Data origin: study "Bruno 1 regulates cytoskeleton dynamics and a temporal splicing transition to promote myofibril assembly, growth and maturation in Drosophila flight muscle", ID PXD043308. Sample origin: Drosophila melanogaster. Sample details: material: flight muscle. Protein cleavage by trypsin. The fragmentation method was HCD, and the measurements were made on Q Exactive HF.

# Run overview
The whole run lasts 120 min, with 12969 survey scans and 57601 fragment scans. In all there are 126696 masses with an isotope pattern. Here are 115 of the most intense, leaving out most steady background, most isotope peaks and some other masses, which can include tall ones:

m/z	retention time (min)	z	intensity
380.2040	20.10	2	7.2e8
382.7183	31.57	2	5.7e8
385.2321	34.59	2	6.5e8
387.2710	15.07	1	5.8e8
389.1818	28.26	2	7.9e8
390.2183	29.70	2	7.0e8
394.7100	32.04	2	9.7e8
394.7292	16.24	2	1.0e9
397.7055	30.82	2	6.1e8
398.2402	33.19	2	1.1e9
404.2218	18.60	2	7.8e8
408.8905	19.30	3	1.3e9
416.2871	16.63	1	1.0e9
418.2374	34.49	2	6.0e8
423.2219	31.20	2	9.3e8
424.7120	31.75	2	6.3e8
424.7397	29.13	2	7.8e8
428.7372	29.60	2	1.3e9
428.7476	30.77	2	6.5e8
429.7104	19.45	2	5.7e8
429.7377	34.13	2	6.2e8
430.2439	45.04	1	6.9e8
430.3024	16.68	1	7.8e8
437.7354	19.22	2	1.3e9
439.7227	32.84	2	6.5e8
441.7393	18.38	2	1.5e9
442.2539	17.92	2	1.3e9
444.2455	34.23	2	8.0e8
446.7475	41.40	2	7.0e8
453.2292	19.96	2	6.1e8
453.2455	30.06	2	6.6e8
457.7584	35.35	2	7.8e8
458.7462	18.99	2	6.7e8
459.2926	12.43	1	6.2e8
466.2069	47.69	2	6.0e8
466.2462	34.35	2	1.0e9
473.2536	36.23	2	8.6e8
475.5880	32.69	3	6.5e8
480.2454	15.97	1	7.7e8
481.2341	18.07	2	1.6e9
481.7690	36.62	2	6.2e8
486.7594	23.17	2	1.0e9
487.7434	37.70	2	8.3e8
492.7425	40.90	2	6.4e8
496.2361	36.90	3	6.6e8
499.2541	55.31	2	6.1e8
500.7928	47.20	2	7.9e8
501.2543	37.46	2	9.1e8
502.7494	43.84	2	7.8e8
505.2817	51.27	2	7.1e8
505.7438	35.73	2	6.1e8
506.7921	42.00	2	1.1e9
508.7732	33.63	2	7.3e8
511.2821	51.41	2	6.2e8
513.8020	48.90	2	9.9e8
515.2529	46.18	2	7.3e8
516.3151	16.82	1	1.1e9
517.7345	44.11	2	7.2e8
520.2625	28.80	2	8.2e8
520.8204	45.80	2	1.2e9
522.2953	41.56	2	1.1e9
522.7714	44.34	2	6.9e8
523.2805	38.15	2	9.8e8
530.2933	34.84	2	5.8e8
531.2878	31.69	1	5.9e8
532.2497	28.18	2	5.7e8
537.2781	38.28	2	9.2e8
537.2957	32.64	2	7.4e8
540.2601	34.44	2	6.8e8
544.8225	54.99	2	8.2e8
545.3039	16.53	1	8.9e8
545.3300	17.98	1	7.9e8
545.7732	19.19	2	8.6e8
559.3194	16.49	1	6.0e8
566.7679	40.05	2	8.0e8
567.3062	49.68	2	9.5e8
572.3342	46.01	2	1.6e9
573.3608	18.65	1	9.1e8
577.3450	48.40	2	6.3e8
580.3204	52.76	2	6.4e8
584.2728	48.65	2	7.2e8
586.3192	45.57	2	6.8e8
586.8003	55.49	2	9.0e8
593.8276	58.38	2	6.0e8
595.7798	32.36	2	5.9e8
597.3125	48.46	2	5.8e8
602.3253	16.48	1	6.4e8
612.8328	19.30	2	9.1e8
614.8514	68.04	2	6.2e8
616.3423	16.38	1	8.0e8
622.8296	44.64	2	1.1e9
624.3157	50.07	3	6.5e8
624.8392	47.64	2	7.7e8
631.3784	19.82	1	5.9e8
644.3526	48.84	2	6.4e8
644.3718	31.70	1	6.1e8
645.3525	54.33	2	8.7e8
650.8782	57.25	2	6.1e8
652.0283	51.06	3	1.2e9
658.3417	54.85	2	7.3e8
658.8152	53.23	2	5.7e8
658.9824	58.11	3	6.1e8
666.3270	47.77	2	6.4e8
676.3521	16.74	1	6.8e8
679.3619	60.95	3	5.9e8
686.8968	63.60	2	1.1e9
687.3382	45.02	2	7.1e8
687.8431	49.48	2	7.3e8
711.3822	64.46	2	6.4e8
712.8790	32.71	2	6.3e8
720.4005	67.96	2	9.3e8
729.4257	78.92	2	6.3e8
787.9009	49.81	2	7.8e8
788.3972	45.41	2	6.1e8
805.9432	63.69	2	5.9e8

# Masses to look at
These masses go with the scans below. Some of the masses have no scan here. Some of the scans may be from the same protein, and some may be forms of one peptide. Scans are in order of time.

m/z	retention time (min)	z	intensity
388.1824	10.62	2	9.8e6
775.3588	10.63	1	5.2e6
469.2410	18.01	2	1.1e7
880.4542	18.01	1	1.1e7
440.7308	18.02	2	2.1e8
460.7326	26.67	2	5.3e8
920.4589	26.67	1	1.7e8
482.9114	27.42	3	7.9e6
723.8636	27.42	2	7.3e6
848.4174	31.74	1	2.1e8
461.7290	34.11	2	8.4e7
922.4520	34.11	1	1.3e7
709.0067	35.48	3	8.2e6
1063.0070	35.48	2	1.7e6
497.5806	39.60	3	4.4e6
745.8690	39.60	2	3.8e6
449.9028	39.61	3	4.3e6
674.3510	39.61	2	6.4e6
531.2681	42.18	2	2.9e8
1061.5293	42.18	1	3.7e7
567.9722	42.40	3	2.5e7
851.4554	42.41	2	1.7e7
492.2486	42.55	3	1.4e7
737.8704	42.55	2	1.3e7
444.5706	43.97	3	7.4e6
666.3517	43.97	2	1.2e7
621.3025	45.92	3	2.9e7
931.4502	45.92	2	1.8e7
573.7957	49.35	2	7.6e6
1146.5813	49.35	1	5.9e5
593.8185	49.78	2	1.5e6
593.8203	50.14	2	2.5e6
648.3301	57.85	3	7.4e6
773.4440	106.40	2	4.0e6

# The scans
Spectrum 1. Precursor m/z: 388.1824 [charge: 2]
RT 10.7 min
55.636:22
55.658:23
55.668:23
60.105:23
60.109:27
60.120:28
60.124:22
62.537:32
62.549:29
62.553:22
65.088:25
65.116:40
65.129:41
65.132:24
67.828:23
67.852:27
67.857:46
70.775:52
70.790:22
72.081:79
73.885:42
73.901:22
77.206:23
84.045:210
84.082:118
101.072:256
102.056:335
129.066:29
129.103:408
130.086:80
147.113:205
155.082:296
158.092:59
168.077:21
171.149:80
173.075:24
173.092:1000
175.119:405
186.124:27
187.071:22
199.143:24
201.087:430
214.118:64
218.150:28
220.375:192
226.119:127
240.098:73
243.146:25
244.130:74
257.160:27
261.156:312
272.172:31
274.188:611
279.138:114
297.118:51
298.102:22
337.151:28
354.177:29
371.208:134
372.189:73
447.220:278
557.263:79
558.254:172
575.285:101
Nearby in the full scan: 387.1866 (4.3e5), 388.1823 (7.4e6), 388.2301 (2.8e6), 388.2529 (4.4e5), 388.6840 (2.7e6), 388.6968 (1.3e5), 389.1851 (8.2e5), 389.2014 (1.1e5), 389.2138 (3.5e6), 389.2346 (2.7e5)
Fragment matches:
147.113: y1+
261.156: y2+
447.220: y4+
575.285: y5+
201.087: b2+
129.103: y1-H2O+
130.086: y1-NH3+
243.146: y2-H2O+
244.130: y2-NH3+
372.189: y3-H2O+
557.263: y5-H2O+
558.254: y5-NH3+
279.138: y5-H2O++
173.092: a2+
84.045: E-H2O immonium
84.082: K-NH3 immonium
101.072: Q immonium
102.056: E immonium
Possible sequences:
1. AEQGENK, probability 95%

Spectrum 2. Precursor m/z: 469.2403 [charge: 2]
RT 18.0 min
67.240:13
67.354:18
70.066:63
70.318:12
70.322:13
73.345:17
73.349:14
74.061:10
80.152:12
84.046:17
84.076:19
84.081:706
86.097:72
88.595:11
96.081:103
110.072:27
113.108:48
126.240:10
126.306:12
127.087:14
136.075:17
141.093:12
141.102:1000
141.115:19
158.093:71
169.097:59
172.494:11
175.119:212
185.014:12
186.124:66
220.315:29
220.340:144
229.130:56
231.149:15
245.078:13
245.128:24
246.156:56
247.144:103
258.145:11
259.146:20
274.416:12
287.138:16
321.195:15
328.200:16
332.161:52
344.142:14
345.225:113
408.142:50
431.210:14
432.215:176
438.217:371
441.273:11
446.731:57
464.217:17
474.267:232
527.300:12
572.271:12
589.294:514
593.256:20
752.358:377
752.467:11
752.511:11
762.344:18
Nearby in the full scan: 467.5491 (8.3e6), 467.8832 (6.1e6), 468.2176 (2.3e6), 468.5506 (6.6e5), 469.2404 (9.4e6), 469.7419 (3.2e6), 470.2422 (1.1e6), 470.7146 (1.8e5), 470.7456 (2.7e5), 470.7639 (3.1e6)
Fragment matches:
175.119: y1+
246.156: y2+
345.225: y3+
474.267: y4+
589.294: y5+
752.358: y6+
464.217: b3+
593.256: b4+
158.093: y1-NH3+
229.130: y2-NH3+
328.200: y3-NH3+
572.271: y5-NH3+
332.161: b2-NH3+
321.195: a2+
344.142: internal DEV
408.142: internal YDE
84.046: E-H2O immonium
136.075: Y immonium
Possible sequences:
1. K[+57.0215]YDEVAR, probability 80%
2. [+57.0215]-KYDEVAR, probability 5%
Too few site-determining ions to place the modification firmly.

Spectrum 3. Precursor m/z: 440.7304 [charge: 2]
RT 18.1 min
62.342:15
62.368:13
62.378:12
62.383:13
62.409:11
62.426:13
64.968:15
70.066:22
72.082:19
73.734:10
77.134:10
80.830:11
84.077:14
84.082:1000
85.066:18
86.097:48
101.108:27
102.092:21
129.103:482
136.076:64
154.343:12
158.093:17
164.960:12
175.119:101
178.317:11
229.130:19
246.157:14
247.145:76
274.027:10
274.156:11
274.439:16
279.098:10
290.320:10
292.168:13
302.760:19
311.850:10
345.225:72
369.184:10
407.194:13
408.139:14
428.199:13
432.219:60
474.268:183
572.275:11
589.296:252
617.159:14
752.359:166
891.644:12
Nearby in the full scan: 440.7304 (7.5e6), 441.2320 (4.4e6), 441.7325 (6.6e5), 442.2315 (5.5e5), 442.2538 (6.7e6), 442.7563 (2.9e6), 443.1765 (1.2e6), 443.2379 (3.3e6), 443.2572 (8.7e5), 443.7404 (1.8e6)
Fragment matches:
175.119: y1+
246.157: y2+
345.225: y3+
474.268: y4+
589.296: y5+
752.359: y6+
292.168: b2+
407.194: b3+
158.093: y1-NH3+
229.130: y2-NH3+
572.275: y5-NH3+
274.156: b2-H2O+
101.108: a1+
432.219: precursor-NH3++
408.139: internal YDE
72.082: V immonium
84.082: K-NH3 immonium
136.076: Y immonium
Possible sequences:
1. KYDEVAR, probability 99%

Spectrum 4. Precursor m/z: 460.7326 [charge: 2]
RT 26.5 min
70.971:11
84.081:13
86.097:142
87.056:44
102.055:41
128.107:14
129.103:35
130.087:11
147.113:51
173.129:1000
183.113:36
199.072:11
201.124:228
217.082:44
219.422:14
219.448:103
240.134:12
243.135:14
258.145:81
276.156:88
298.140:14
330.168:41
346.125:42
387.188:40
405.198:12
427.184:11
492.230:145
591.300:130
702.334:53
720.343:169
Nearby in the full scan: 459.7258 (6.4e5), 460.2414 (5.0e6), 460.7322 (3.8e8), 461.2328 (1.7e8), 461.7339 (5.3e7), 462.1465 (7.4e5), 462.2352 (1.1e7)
Fragment matches:
147.113: y1+
276.156: y2+
405.198: y3+
492.230: y4+
591.300: y5+
720.343: y6+
201.124: b2+
330.168: b3+
129.103: y1-H2O+
130.087: y1-NH3+
258.145: y2-H2O+
387.188: y3-H2O+
702.334: y6-H2O+
183.113: b2-H2O+
173.129: a2+
199.072: internal SE-H2O
217.082: internal SE
243.135: internal LE
346.125: internal SEE
84.081: K-NH3 immonium
86.097: L/I immonium
102.055: E immonium
Possible sequences:
1. SLEVSEEK, probability 99%

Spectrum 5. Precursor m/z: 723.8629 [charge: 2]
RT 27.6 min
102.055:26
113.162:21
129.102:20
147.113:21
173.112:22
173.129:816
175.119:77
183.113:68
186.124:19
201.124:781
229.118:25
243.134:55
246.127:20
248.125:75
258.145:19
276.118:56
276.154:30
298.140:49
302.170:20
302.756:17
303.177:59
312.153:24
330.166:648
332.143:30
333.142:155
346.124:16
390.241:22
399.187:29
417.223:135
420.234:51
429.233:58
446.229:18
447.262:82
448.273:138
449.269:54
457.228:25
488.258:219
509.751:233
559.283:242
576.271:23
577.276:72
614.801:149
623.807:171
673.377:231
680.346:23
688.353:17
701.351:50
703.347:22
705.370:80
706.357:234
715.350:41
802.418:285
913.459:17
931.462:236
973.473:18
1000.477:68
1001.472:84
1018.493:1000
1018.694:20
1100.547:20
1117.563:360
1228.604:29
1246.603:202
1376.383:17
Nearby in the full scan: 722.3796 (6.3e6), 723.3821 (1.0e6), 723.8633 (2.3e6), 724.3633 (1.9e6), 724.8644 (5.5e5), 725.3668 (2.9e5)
Relative to scan 4, this peptide measures about 526.26 Da heavier. Shared peaks include scan 4's b2+ and b3+. Moved by the same mass: scan 4's y1+ to 673.377 (y5+ here), y2+ to 802.418 (y6+ here), y3+ to 931.462 (y7+ here), y4+ to 1018.493 (y8+ here), y5+ to 1117.563 (y9+ here).
Fragment matches:
175.119: y1+
303.177: y2+
417.223: y3+
488.258: y4+
673.377: y5+
802.418: y6+
931.462: y7+
1018.493: y8+
509.751: y8++
1117.563: y9+
559.283: y9++
1246.603: y10+
623.807: y10++
680.346: y11++
201.124: b2+
330.166: b3+
429.233: b4+
913.459: y7-H2O+
457.228: y7-H2O++
1000.477: y8-H2O+
1001.472: y8-NH3+
1228.604: y10-H2O+
614.801: y10-H2O++
183.113: b2-H2O+
312.153: b3-H2O+
173.129: a2+
302.170: a3+
715.350: precursor-NH3++
229.118: internal EV
243.134: internal LE
346.124: internal SEE
102.055: E immonium
Possible sequences:
1. SLEVSEEK[+57.0215]ANQR, probability 75%

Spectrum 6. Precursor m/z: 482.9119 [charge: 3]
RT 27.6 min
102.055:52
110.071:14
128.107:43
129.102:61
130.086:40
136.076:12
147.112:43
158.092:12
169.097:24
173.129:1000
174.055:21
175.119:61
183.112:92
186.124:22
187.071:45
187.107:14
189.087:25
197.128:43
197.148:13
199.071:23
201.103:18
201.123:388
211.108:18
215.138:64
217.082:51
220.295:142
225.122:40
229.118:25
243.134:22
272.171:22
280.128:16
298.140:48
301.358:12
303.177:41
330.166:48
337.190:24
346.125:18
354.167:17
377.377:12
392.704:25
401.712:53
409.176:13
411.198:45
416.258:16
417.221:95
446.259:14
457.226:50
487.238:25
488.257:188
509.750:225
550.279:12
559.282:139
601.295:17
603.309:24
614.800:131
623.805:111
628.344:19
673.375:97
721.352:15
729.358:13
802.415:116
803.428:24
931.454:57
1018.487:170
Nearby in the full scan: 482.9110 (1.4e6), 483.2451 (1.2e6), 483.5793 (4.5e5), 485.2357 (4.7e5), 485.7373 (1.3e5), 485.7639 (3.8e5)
Compared with scan 4, this peptide measures about 526.26 Da heavier. Recurring here: that scan's b2+ and b3+. Moved by the same mass: that scan's y1+ to 673.375 (y5+ here), y2+ to 802.415 (y6+ here), y3+ to 931.454 (y7+ here), y4+ to 1018.487 (y8+ here).
Fragment matches:
175.119: y1+
303.177: y2+
417.221: y3+
488.257: y4+
673.375: y5+
337.190: y5++
802.415: y6+
401.712: y6++
931.454: y7+
1018.487: y8+
509.750: y8++
559.282: y9++
623.805: y10++
201.123: b2+
330.166: b3+
158.092: y1-NH3+
392.704: y6-H2O++
457.226: y7-H2O++
550.279: y9-H2O++
614.800: y10-H2O++
183.112: b2-H2O+
173.129: a2+
169.097: internal VS-H2O
187.107: internal VS
189.087: internal SE-CO
199.071: internal SE-H2O
211.108: internal EV-H2O
215.138: internal LE-CO
217.082: internal SE
225.122: internal LE-H2O
229.118: internal EV
243.134: internal LE
346.125: internal SEE
102.055: E immonium
Possible sequences:
1. SLEVSEEK[+57.0215]ANQR, probability 90%

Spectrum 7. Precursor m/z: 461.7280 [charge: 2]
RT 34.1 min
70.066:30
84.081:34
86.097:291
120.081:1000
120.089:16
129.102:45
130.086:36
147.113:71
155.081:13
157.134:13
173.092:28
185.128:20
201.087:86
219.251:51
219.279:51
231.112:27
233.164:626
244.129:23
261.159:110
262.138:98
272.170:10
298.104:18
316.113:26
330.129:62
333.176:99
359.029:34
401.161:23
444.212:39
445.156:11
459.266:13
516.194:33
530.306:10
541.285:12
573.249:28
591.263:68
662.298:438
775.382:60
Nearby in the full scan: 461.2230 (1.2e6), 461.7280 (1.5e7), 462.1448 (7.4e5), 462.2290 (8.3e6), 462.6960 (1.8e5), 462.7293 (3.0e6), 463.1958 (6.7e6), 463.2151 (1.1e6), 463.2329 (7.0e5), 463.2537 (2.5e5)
Fragment matches:
147.113: y1+
262.138: y2+
333.176: y3+
591.263: y5+
662.298: y6+
775.382: y7+
261.159: b2+
129.102: y1-H2O+
130.086: y1-NH3+
244.129: y2-H2O+
444.212: y4-H2O+
573.249: y5-H2O+
233.164: a2+
157.134: internal LA-CO
173.092: internal AE-CO
185.128: internal LA
201.087: internal AE
298.104: internal EAD-H2O
316.113: internal EAD
330.129: internal AEE
445.156: internal EEAD
84.081: K-NH3 immonium
86.097: L/I immonium
120.081: F immonium
Possible sequences:
1. FLAEEADK, probability 99%

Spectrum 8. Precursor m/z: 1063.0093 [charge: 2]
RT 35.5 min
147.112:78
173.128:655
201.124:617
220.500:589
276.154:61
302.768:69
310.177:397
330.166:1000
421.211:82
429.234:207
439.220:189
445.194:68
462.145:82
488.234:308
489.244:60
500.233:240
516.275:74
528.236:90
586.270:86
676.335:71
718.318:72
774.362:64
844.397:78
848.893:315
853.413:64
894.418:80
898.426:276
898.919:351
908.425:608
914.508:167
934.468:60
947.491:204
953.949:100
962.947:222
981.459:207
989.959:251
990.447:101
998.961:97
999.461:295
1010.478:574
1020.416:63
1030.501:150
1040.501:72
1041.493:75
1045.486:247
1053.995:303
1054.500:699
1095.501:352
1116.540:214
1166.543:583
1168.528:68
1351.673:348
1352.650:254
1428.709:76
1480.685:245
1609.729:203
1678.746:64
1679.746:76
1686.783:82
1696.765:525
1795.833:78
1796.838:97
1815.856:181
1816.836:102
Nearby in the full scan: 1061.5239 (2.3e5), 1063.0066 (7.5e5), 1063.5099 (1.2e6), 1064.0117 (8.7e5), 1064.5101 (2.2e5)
Relative to scan 6, this peptide measures about 678.29 Da heavier. The peaks in common include that scan's b2+ and b3+. Shifted by that mass: scan 6's y1+ to 853.413 (y6+ here), y2+ to 981.459 (y7+ here), y3+ to 1095.501 (y8+ here), y4+ to 1166.543 (y9+ here), y5+ to 1351.673 (y10+ here).
Fragment matches:
147.112: y1+
310.177: y2+
439.220: y3+
853.413: y6+
981.459: y7+
1095.501: y8+
1166.543: y9+
1351.673: y10+
676.335: y10++
1480.685: y11+
1609.729: y12+
1696.765: y13+
848.893: y13++
1795.833: y14+
898.426: y14++
962.947: y15++
201.124: b2+
330.166: b3+
429.234: b4+
516.275: b5+
774.362: b7+
1030.501: b9+
1428.709: b12+
1686.783: b14+
1815.856: b15+
908.425: b15++
989.959: b16++
421.211: y3-H2O+
1678.746: y13-H2O+
1679.746: y13-NH3+
953.949: y15-H2O++
1010.478: y16-H2O++
173.128: a2+
1053.995: precursor-H2O++
1054.500: precursor-NH3++
445.194: internal EVSE
1796.838: y14+ isotope
Possible sequences:
1. SLEVSEEK[+57.0215]ANQREEEYK, probability 90%

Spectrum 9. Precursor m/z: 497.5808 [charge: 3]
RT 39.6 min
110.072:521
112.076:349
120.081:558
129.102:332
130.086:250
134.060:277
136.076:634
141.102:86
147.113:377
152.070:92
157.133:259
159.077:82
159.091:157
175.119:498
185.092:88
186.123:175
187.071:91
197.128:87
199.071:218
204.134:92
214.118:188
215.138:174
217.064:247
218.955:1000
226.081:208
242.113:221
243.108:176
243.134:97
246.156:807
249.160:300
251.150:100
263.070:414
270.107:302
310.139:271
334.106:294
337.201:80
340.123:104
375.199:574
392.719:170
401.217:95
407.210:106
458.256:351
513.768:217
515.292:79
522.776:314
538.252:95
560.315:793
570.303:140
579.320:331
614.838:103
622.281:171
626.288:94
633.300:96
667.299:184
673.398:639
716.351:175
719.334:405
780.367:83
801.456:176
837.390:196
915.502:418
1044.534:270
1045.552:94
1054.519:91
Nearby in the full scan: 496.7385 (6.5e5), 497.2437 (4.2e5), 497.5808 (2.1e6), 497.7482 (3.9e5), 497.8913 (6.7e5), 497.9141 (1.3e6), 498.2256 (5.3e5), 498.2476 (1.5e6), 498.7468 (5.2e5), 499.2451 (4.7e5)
Fragment matches:
175.119: y1+
246.156: y2+
375.199: y3+
560.315: y4+
673.398: y5+
337.201: y5++
801.456: y6+
915.502: y7+
458.256: y7++
1044.534: y8+
522.776: y8++
579.320: y9++
614.838: y10++
263.070: b2+
334.106: b3+
392.719: y6-NH3++
513.768: y8-H2O++
570.303: y9-H2O++
199.071: b2-CH4SO+
270.107: b3-CH4SO+
Possible sequences:
1. M[+15.9949]DALENQLK[+57.0215]EAR, probability 90%

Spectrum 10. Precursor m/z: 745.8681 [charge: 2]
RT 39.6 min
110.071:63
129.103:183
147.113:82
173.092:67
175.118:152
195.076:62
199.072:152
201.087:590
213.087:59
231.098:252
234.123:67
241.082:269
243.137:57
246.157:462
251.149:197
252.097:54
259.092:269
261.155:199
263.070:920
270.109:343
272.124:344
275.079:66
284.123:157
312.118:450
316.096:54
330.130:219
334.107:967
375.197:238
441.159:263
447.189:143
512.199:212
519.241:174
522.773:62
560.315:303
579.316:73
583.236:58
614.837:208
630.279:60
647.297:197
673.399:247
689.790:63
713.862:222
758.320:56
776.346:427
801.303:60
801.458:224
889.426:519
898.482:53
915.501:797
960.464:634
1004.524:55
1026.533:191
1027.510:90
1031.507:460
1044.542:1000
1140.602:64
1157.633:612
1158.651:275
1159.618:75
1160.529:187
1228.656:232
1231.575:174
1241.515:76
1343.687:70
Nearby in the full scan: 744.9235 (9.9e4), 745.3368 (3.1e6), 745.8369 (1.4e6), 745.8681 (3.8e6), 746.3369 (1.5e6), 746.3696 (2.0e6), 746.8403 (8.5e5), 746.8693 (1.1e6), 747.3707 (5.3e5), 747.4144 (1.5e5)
Same neutral mass as scan 9, at another charge and at about the same time. The peaks in common include that scan's y4+, y5+, y6+, y7+, y8+, y8++, y9++ and y10++.
Fragment matches:
175.118: y1+
246.157: y2+
375.197: y3+
560.315: y4+
673.399: y5+
801.458: y6+
915.501: y7+
1044.542: y8+
522.773: y8++
1157.633: y9+
579.316: y9++
1228.656: y10+
614.837: y10++
1343.687: y11+
263.070: b2+
334.107: b3+
447.189: b4+
898.482: y7-NH3+
1026.533: y8-H2O+
1027.510: y8-NH3+
1140.602: y9-NH3+
199.072: b2-CH4SO+
270.109: b3-CH4SO+
316.096: b3-H2O+
801.303: b7-NH3+
173.092: internal EA-CO
201.087: internal EA
Possible sequences:
1. M[+15.9949]DALENQLK[+57.0215]EAR, probability 75%

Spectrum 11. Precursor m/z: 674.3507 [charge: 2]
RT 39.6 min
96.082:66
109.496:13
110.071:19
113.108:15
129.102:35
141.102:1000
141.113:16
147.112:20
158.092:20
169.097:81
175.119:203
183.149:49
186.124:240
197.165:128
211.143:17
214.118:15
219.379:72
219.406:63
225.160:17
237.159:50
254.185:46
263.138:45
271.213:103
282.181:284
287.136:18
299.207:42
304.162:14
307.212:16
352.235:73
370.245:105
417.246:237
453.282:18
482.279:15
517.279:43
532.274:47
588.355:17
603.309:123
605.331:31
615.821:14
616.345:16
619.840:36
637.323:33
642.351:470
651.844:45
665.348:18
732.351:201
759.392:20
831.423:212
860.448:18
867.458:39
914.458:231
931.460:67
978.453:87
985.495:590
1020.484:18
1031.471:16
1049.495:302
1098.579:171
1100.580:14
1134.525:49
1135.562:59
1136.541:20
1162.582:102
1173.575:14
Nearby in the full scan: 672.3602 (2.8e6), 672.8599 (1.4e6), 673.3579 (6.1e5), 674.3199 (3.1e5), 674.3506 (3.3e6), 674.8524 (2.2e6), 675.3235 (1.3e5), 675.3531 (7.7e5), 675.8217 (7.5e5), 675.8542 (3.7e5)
Fragment matches:
175.119: y1+
304.162: y2+
417.246: y3+
532.274: y4+
603.309: y5+
732.351: y6+
831.423: y7+
978.453: y8+
1049.495: y9+
1162.582: y10+
299.207: b2+
370.245: b3+
517.279: b4+
616.345: b5+
931.460: b8+
1173.575: b10+
158.092: y1-NH3+
287.136: y2-NH3+
914.458: y8-CH4SO+
985.495: y9-CH4SO+
1031.471: y9-H2O+
1098.579: y10-CH4SO+
282.181: b2-NH3+
352.235: b3-H2O+
453.282: b4-CH4SO+
867.458: b8-CH4SO+
271.213: a2+
588.355: a5+
642.351: precursor-CH4SO++
665.348: precursor-H2O++
Possible sequences:
1. K[+57.0215]LAM[+15.9949]VEADLER, probability 70%
2. [+57.0215]-KLAM[+15.9949]VEADLER, probability 20%
Too few site-determining ions to place the modification firmly.

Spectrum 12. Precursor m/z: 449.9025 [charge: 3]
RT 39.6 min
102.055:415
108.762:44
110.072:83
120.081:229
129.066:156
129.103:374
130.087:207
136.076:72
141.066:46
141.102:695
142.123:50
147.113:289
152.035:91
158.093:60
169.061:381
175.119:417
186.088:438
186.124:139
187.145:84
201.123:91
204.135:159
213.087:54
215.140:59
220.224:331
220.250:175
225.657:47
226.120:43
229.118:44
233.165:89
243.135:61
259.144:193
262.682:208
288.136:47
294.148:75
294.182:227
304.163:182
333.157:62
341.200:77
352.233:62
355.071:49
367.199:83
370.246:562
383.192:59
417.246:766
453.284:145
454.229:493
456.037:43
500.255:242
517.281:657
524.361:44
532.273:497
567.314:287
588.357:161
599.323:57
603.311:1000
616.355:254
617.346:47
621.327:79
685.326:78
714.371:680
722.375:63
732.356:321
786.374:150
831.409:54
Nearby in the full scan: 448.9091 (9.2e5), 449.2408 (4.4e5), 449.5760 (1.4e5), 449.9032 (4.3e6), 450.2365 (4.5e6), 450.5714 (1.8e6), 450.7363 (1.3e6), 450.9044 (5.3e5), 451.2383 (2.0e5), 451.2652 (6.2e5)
Fragment matches:
175.119: y1+
304.163: y2+
417.246: y3+
532.273: y4+
603.311: y5+
732.356: y6+
186.124: b1+
370.246: b3+
517.281: b4+
259.144: b4++
616.355: b5+
158.093: y1-NH3+
141.102: b2-H2O++
352.233: b3-H2O+
453.284: b4-CH4SO+
500.255: b4-NH3+
599.323: b5-NH3+
588.357: a5+
201.123: internal VE-CO
215.140: internal LE-CO
229.118: internal VE
243.135: internal LE
102.055: E immonium
Possible sequences:
1. [+57.0215]-KLAM[+15.9949]VEADLER, probability 60%
2. K[+57.0215]LAM[+15.9949]VEADLER, probability 30%
Too few site-determining ions to place the modification firmly.

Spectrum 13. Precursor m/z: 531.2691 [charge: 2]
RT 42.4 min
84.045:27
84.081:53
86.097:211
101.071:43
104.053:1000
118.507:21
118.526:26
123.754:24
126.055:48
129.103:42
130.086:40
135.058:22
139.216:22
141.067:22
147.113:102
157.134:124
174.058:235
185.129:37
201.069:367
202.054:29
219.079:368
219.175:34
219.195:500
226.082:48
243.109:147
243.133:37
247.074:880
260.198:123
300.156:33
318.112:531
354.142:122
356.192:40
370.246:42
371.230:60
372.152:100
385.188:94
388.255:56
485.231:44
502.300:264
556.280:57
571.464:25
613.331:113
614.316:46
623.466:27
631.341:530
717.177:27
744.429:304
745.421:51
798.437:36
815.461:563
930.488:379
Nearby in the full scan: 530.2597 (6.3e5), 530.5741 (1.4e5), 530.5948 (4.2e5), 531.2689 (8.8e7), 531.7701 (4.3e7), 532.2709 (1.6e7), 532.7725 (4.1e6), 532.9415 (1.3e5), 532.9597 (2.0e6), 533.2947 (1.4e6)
Fragment matches:
147.113: y1+
260.198: y2+
388.255: y3+
502.300: y4+
631.341: y5+
744.429: y6+
815.461: y7+
930.488: y8+
247.074: b2+
318.112: b3+
129.103: y1-H2O+
130.086: y1-NH3+
370.246: y3-H2O+
371.230: y3-NH3+
613.331: y5-H2O+
614.316: y5-NH3+
798.437: y7-NH3+
219.079: a2+
157.134: internal AL-CO
185.129: internal AL
243.109: internal NQ
243.133: internal LE
300.156: internal DAL
354.142: internal ENQ-H2O
356.192: internal NQL
372.152: internal ENQ
84.045: E-H2O immonium
84.081: K-NH3 immonium
86.097: L/I immonium
101.071: Q immonium
104.053: M immonium
Possible sequences:
1. MDALENQLK, probability 99%

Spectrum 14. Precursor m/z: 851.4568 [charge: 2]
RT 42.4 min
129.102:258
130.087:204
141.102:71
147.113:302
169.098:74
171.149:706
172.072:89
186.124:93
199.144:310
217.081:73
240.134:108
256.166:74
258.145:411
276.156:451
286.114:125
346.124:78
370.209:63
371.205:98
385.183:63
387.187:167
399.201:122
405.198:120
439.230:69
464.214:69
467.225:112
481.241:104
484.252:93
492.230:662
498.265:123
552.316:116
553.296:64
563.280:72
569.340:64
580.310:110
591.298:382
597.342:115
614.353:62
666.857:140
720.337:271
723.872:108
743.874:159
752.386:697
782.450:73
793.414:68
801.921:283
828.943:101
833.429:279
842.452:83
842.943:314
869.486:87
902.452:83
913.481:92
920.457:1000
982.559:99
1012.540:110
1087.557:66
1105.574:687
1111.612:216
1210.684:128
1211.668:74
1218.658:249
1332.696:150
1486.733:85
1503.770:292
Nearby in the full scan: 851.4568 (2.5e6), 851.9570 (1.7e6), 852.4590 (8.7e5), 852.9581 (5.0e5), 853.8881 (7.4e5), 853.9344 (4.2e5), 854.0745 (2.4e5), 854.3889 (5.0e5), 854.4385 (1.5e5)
Against scan 4, the neutral mass is about 781.45 Da heavier. Shared peaks include that scan's y1+, y2+, y3+, y4+, y5+ and y6+. Shifted by that mass: that scan's b2+ to 982.559 (b9+ here), b3+ to 1111.612 (b10+ here).
Fragment matches:
147.113: y1+
276.156: y2+
405.198: y3+
492.230: y4+
591.298: y5+
720.337: y6+
833.429: y7+
920.457: y8+
1105.574: y9+
553.296: y9++
1218.658: y10+
1332.696: y11+
666.857: y11++
723.872: y12++
1503.770: y13+
752.386: y13++
801.921: y14++
199.144: b2+
256.166: b3+
370.209: b4+
484.252: b5+
597.342: b6+
782.450: b7+
869.486: b8+
982.559: b9+
1111.612: b10+
1210.684: b11+
129.102: y1-H2O+
130.087: y1-NH3+
258.145: y2-H2O+
387.187: y3-H2O+
902.452: y8-H2O+
1087.557: y9-H2O+
1486.733: y13-NH3+
743.874: y13-NH3++
793.414: y14-NH3++
467.225: b5-NH3+
580.310: b6-NH3+
171.149: a2+
569.340: a6+
842.452: precursor-H2O++
842.943: precursor-NH3++
172.072: internal GN
217.081: internal SE
286.114: internal GNN
346.124: internal SEE
385.183: internal VGNN
399.201: internal GNNL
Possible sequences:
1. VVGNNLK[+57.0215]SLEVSEEK, probability 90%

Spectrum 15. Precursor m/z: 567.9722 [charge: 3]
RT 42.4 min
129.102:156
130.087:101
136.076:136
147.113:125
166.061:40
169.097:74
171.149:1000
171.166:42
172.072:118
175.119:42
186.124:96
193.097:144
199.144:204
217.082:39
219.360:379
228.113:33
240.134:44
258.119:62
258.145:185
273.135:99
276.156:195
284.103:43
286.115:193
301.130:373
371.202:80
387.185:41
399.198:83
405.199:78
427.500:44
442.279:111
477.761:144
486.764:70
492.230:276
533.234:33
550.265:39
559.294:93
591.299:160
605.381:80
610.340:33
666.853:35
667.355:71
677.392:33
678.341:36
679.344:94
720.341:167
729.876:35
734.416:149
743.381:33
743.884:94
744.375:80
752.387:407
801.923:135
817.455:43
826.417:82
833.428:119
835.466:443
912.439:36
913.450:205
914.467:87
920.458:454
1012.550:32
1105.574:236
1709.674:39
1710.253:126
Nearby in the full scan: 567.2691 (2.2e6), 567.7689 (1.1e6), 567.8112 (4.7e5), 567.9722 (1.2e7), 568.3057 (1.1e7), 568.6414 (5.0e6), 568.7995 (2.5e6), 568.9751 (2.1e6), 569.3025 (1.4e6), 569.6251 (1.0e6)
Same neutral mass as scan 14, at another charge and at about the same time. The peaks in common include that scan's y5+, y6+, y7+, y8+, y9+, y11++, y13++ and y14++.
Fragment matches:
147.113: y1+
276.156: y2+
405.199: y3+
492.230: y4+
591.299: y5+
720.341: y6+
833.428: y7+
920.458: y8+
1105.574: y9+
666.853: y11++
752.387: y13++
801.923: y14++
199.144: b2+
129.102: y1-H2O+
130.087: y1-NH3+
258.145: y2-H2O+
387.185: y3-H2O+
743.381: y13-H2O++
171.149: a2+
172.072: internal GN
217.082: internal SE
286.115: internal GNN
399.198: internal GNNL
Possible sequences:
1. VVGNNLK[+57.0215]SLEVSEEK, probability 90%

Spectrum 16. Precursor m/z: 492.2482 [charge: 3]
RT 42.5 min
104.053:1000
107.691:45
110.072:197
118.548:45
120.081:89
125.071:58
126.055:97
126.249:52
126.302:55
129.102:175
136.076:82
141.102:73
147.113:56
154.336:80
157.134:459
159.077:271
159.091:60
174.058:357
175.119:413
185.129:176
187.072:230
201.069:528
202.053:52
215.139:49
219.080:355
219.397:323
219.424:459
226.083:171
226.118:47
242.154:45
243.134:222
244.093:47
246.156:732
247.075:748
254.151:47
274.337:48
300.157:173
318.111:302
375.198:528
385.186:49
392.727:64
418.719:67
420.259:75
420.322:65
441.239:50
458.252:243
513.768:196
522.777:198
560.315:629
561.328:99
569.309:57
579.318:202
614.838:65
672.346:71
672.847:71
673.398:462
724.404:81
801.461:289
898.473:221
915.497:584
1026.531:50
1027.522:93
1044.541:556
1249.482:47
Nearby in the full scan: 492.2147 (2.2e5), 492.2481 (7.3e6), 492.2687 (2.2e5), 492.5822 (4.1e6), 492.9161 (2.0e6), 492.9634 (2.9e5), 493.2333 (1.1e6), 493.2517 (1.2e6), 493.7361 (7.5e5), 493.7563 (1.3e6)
Against scan 9, the neutral mass is about 16.00 Da lighter. The peaks in common include scan 9's y5+, y6+, y7+, y7++, y8+, y8++, y9++ and y10++. Shifted by that mass: that scan's b2+ to 247.075, b3+ to 318.111.
Fragment matches:
175.119: y1+
246.156: y2+
375.198: y3+
560.315: y4+
673.398: y5+
801.461: y6+
915.497: y7+
458.252: y7++
1044.541: y8+
522.777: y8++
579.318: y9++
614.838: y10++
672.346: y11++
247.075: b2+
318.111: b3+
898.473: y7-NH3+
1026.531: y8-H2O+
1027.522: y8-NH3+
513.768: y8-H2O++
219.080: a2+
157.134: internal AL-CO
159.077: internal DA-CO
185.129: internal AL
187.072: internal DA
215.139: internal LE-CO
226.083: internal EN-H2O
243.134: internal LE
244.093: internal EN
300.157: internal DAL
104.053: M immonium
672.847: y11++ isotope
Possible sequences:
1. MDALENQLK[+57.0215]EAR, probability 90%

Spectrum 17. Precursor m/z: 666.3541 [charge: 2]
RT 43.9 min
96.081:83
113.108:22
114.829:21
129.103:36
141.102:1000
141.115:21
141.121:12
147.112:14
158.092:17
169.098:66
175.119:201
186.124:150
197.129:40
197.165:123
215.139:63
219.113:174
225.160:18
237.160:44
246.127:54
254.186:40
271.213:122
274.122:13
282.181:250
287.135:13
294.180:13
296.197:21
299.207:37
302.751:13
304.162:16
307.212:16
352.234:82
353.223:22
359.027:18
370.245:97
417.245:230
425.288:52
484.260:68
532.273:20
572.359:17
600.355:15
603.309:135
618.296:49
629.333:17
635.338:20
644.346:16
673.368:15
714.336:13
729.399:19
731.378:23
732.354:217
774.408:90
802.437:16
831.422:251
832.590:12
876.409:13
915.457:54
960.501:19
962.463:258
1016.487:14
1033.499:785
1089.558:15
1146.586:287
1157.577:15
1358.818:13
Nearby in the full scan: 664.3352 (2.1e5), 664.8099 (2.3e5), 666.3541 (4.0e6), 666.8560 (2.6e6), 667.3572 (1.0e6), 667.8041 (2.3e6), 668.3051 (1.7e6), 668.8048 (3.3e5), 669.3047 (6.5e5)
Fragment matches:
175.119: y1+
304.162: y2+
417.245: y3+
532.273: y4+
603.309: y5+
732.354: y6+
831.422: y7+
962.463: y8+
1033.499: y9+
1146.586: y10+
299.207: b2+
370.245: b3+
600.355: b5+
729.399: b6+
915.457: b8+
1157.577: b10+
158.092: y1-NH3+
287.135: y2-NH3+
714.336: y6-H2O+
282.181: b2-NH3+
352.234: b3-H2O+
484.260: b4-NH3+
271.213: a2+
572.359: a5+
Possible sequences:
1. K[+57.0215]LAMVEADLER, probability 65%
2. [+57.0215]-KLAMVEADLER, probability 25%
Too few site-determining ions to place the modification firmly.

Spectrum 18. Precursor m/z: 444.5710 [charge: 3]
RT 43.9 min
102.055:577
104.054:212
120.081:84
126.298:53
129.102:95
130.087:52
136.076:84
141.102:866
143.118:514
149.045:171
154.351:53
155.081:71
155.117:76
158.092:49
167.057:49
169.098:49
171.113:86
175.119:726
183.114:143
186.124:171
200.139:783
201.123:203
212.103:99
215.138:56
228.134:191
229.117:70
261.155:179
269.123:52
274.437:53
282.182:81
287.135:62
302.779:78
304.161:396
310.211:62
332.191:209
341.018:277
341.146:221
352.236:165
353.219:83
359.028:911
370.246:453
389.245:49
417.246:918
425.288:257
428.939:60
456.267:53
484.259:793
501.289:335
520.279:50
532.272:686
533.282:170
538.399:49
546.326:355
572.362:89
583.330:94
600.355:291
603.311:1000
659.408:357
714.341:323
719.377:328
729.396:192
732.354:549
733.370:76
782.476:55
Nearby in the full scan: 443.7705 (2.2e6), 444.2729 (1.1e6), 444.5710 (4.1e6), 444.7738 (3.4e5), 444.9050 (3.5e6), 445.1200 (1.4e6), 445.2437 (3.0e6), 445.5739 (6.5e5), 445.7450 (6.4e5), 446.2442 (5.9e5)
Fragment matches:
175.119: y1+
304.161: y2+
417.246: y3+
532.272: y4+
603.311: y5+
732.354: y6+
186.124: b1+
370.246: b3+
501.289: b4+
600.355: b5+
729.396: b6+
158.092: y1-NH3+
287.135: y2-NH3+
714.341: y6-H2O+
282.182: b2-NH3+
141.102: b2-H2O++
352.236: b3-H2O+
353.219: b3-NH3+
484.259: b4-NH3+
583.330: b5-NH3+
572.362: a5+
201.123: internal VE-CO
229.117: internal VE
102.055: E immonium
104.054: M immonium
Possible sequences:
1. [+57.0215]-KLAMVEADLER, probability 50%
2. K[+57.0215]LAMVEADLER, probability 40%
Too few site-determining ions to place the modification firmly.

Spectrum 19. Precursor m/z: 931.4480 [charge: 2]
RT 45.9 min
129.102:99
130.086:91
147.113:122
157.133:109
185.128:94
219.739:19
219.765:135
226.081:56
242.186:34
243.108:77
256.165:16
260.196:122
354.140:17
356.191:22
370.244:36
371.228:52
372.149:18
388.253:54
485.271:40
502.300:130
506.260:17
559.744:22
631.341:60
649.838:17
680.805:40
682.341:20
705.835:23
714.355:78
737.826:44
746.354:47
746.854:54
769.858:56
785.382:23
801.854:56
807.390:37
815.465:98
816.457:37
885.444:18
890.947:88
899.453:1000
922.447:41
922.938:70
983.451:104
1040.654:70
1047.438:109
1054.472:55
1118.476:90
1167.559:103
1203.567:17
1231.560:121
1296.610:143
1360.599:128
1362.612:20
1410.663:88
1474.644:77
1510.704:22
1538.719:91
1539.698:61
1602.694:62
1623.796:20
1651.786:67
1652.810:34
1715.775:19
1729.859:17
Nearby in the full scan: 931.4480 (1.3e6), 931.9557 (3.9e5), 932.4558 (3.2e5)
Against scan 13, the neutral mass is about 800.36 Da heavier. The peaks in common include scan 13's y1+, y2+, y3+, y4+, y5+ and y7+. Moved by the same mass: scan 13's b2+ to 1047.438 (b9+ here), b3+ to 1118.476 (b10+ here).
Fragment matches:
147.113: y1+
260.196: y2+
388.253: y3+
502.300: y4+
631.341: y5+
815.465: y7+
746.354: y12++
185.128: b2+
256.165: b3+
785.382: b7+
1047.438: b9+
1118.476: b10+
559.744: b10++
1231.560: b11+
1360.599: b12+
680.805: b12++
1474.644: b13+
737.826: b13++
1602.694: b14+
801.854: b14++
1715.775: b15+
129.102: y1-H2O+
130.086: y1-NH3+
242.186: y2-H2O+
370.244: y3-H2O+
371.228: y3-NH3+
485.271: y4-NH3+
714.355: y12-CH4SO++
1054.472: b10-CH4SO+
1167.559: b11-CH4SO+
1296.610: b12-CH4SO+
1651.786: b15-CH4SO+
157.133: a2+
1203.567: a11+
899.453: precursor-CH4SO++
922.447: precursor-H2O++
922.938: precursor-NH3++
243.108: internal NQ
354.140: internal ENQ-H2O
356.191: internal NQL
372.149: internal ENQ
746.854: y12++ isotope
Possible sequences:
1. ALADEERM[+15.9949]DALENQLK, probability 99%

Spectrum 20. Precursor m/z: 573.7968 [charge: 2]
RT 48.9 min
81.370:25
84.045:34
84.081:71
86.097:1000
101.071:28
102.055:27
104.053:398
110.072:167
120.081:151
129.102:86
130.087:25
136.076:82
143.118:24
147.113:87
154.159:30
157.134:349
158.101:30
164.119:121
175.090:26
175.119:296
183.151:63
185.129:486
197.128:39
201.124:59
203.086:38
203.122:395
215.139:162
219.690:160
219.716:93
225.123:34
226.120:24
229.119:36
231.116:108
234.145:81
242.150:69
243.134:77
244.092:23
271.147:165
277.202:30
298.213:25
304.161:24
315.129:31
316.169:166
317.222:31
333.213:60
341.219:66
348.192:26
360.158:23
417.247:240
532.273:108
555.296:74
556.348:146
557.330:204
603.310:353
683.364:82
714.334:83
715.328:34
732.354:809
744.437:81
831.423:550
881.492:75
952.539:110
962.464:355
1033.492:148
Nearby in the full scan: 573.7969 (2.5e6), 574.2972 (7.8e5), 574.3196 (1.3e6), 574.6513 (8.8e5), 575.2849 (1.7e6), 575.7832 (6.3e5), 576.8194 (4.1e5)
Fragment matches:
175.119: y1+
304.161: y2+
417.247: y3+
532.273: y4+
603.310: y5+
732.354: y6+
831.423: y7+
962.464: y8+
1033.492: y9+
185.129: b2+
316.169: b3+
715.328: y6-NH3+
157.134: a2+
175.090: internal AM-CO
201.124: internal VE-CO
203.086: internal AM
203.122: internal MV-CO
215.139: internal LE-CO
225.123: internal LE-H2O
229.119: internal VE
231.116: internal MV
243.134: internal LE
360.158: internal MVE
84.045: E-H2O immonium
86.097: L/I immonium
102.055: E immonium
104.053: M immonium
Possible sequences:
1. LAMVEADLER, probability 99%

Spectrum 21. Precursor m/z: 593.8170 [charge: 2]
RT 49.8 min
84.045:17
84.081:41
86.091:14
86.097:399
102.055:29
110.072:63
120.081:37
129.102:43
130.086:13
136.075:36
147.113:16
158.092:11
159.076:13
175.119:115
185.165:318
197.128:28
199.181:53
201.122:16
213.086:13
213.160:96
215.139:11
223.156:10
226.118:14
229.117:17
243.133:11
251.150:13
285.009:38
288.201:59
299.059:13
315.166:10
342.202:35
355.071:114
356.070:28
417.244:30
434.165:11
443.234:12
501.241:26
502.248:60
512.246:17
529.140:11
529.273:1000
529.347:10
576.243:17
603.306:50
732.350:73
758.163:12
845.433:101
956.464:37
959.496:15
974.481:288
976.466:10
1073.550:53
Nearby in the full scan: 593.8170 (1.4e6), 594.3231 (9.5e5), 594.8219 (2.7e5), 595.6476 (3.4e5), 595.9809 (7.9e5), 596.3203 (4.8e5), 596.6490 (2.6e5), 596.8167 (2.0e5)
Fragment matches:
175.119: y1+
288.201: y2+
417.244: y3+
603.306: y4+
732.350: y5+
845.433: y6+
974.481: y7+
1073.550: y8+
213.160: b2+
342.202: b3+
158.092: y1-NH3+
956.464: y7-H2O+
185.165: a2+
201.122: internal VE-CO
215.139: internal EL-CO
229.117: internal VE
243.133: internal EL
84.045: E-H2O immonium
86.097: L/I immonium
102.055: E immonium
Possible sequences:
1. IVELEE[+57.0215]ELR, probability 70%

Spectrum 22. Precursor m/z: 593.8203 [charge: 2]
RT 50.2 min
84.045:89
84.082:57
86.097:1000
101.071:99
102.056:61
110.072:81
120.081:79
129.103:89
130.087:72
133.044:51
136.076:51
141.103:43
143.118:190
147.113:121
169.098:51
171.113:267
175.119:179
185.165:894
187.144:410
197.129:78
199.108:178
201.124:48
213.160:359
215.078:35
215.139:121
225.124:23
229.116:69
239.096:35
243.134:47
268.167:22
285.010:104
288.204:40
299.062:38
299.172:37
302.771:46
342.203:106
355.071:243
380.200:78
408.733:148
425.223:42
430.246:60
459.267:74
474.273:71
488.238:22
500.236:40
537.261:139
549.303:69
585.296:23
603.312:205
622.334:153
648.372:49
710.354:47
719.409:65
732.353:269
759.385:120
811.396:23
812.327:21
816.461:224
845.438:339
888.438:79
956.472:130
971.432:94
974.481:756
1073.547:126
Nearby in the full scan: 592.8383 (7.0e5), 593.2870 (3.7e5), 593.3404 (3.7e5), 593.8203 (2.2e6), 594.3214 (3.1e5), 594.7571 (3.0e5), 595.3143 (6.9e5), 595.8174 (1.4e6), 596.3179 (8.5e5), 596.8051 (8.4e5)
Fragment matches:
175.119: y1+
288.204: y2+
474.273: y3+
603.312: y4+
732.353: y5+
845.438: y6+
974.481: y7+
1073.547: y8+
213.160: b2+
342.203: b3+
585.296: y4-H2O+
956.472: y7-H2O+
185.165: a2+
201.124: internal VE-CO
215.139: internal EL-CO
225.124: internal EL-H2O
229.116: internal VE
243.134: internal EL
84.045: E-H2O immonium
86.097: L/I immonium
102.056: E immonium
Possible sequences:
1. IVELEEE[+57.0215]LR, probability 70%
2. IVELEE[+57.0215]ELR, probability 5%
Too few site-determining ions to place the modification firmly.

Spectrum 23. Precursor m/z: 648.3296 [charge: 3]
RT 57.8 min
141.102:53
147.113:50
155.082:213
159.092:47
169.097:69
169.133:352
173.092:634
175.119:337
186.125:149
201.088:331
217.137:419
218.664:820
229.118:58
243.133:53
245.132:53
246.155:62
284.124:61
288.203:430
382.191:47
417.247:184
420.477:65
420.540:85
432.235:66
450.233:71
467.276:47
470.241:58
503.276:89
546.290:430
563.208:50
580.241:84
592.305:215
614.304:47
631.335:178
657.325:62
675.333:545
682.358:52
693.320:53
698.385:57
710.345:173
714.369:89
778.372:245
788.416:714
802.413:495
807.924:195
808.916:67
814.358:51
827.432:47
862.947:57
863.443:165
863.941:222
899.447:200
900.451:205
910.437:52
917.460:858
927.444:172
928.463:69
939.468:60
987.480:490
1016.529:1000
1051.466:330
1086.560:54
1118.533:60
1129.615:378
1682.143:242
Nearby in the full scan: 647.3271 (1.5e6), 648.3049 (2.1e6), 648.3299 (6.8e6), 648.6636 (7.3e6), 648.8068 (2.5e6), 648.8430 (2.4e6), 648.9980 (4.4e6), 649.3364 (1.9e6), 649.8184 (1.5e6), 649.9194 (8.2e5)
Fragment matches:
175.119: y1+
288.203: y2+
417.247: y3+
546.290: y4+
675.333: y5+
788.416: y6+
917.460: y7+
1016.529: y8+
1129.615: y9+
807.924: y13++
201.088: b2+
657.325: y5-H2O+
899.447: y7-H2O+
450.233: y7-H2O++
862.947: y14-H2O++
863.443: y14-NH3++
910.437: b8-NH3+
173.092: a2+
229.118: internal VE
243.133: internal EL
863.941: y14-NH3++ isotope
900.451: y7-H2O+ isotope
Possible sequences:
1. AEQGENK[+57.0215]IVELEEELR, probability 65%
2. AEQGE[+57.0215]NKIVELEEELR, probability 10%
Too few site-determining ions to place the modification firmly.

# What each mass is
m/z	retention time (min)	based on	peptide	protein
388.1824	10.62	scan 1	AEQGENK	Tm1
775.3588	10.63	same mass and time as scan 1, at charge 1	AEQGENK	Tm1
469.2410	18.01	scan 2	K[+57.0215]YDEVAR (site uncertain)	Tm1
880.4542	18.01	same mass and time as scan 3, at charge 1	KYDEVAR	Tm1
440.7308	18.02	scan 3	KYDEVAR	Tm1
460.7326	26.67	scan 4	SLEVSEEK	Tm1 (or a close relative)
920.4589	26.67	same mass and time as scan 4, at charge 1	SLEVSEEK	Tm1 (or a close relative)
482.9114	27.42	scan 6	SLEVSEEK[+57.0215]ANQR	Tm1 (or a close relative)
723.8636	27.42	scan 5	SLEVSEEK[+57.0215]ANQR (uncertain)	Tm1 (or a close relative), if the peptide is right
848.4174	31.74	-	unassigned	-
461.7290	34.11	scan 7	FLAEEADK	Tm1
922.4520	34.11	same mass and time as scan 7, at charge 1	FLAEEADK	Tm1
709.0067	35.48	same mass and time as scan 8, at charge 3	SLEVSEEK[+57.0215]ANQREEEYK	Tm1
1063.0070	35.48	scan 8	SLEVSEEK[+57.0215]ANQREEEYK	Tm1
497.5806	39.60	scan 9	M[+15.9949]DALENQLK[+57.0215]EAR	Tm1
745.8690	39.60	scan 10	M[+15.9949]DALENQLK[+57.0215]EAR (uncertain)	Tm1, if the peptide is right
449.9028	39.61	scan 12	[+57.0215]-KLAM[+15.9949]VEADLER (site uncertain)	Tm1
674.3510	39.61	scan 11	K[+57.0215]LAM[+15.9949]VEADLER (site uncertain)	Tm1
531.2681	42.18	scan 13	MDALENQLK	Tm1
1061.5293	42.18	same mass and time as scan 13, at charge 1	MDALENQLK	Tm1
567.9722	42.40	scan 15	VVGNNLK[+57.0215]SLEVSEEK	Tm1
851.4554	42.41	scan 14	VVGNNLK[+57.0215]SLEVSEEK	Tm1
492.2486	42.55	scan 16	MDALENQLK[+57.0215]EAR	Tm1
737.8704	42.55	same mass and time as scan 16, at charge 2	MDALENQLK[+57.0215]EAR	Tm1
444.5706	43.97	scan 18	[+57.0215]-KLAMVEADLER (site uncertain)	Tm1
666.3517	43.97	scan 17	K[+57.0215]LAMVEADLER (site uncertain)	Tm1
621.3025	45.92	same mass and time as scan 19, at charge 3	ALADEERM[+15.9949]DALENQLK	Tm1
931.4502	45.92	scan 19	ALADEERM[+15.9949]DALENQLK	Tm1
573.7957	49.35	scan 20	LAMVEADLER	Tm1
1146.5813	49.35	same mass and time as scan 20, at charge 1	LAMVEADLER	Tm1
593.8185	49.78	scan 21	IVELEE[+57.0215]ELR (uncertain)	Tm1, if the peptide is right
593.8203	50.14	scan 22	IVELEEE[+57.0215]LR (uncertain)	Tm1, if the peptide is right
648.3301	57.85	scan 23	AEQGENK[+57.0215]IVELEEELR (uncertain)	Tm1, if the peptide is right
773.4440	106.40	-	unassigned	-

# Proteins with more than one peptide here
- Scans 1, 2, 3, 4, 6, 7, 8, 9, 11, 12, 13, 14, 15, 16, 17, 18, 19 and 20: 12 peptides of Tropomyosin-1, isoforms 33/34 (Tm1, P49455). These scans cover residues 134-178, 183-189 and 199-222 of its 518 residues. 2 of the peptides could also come from a close relative. Scans 5, 10, 21, 22 and 23 may belong here too.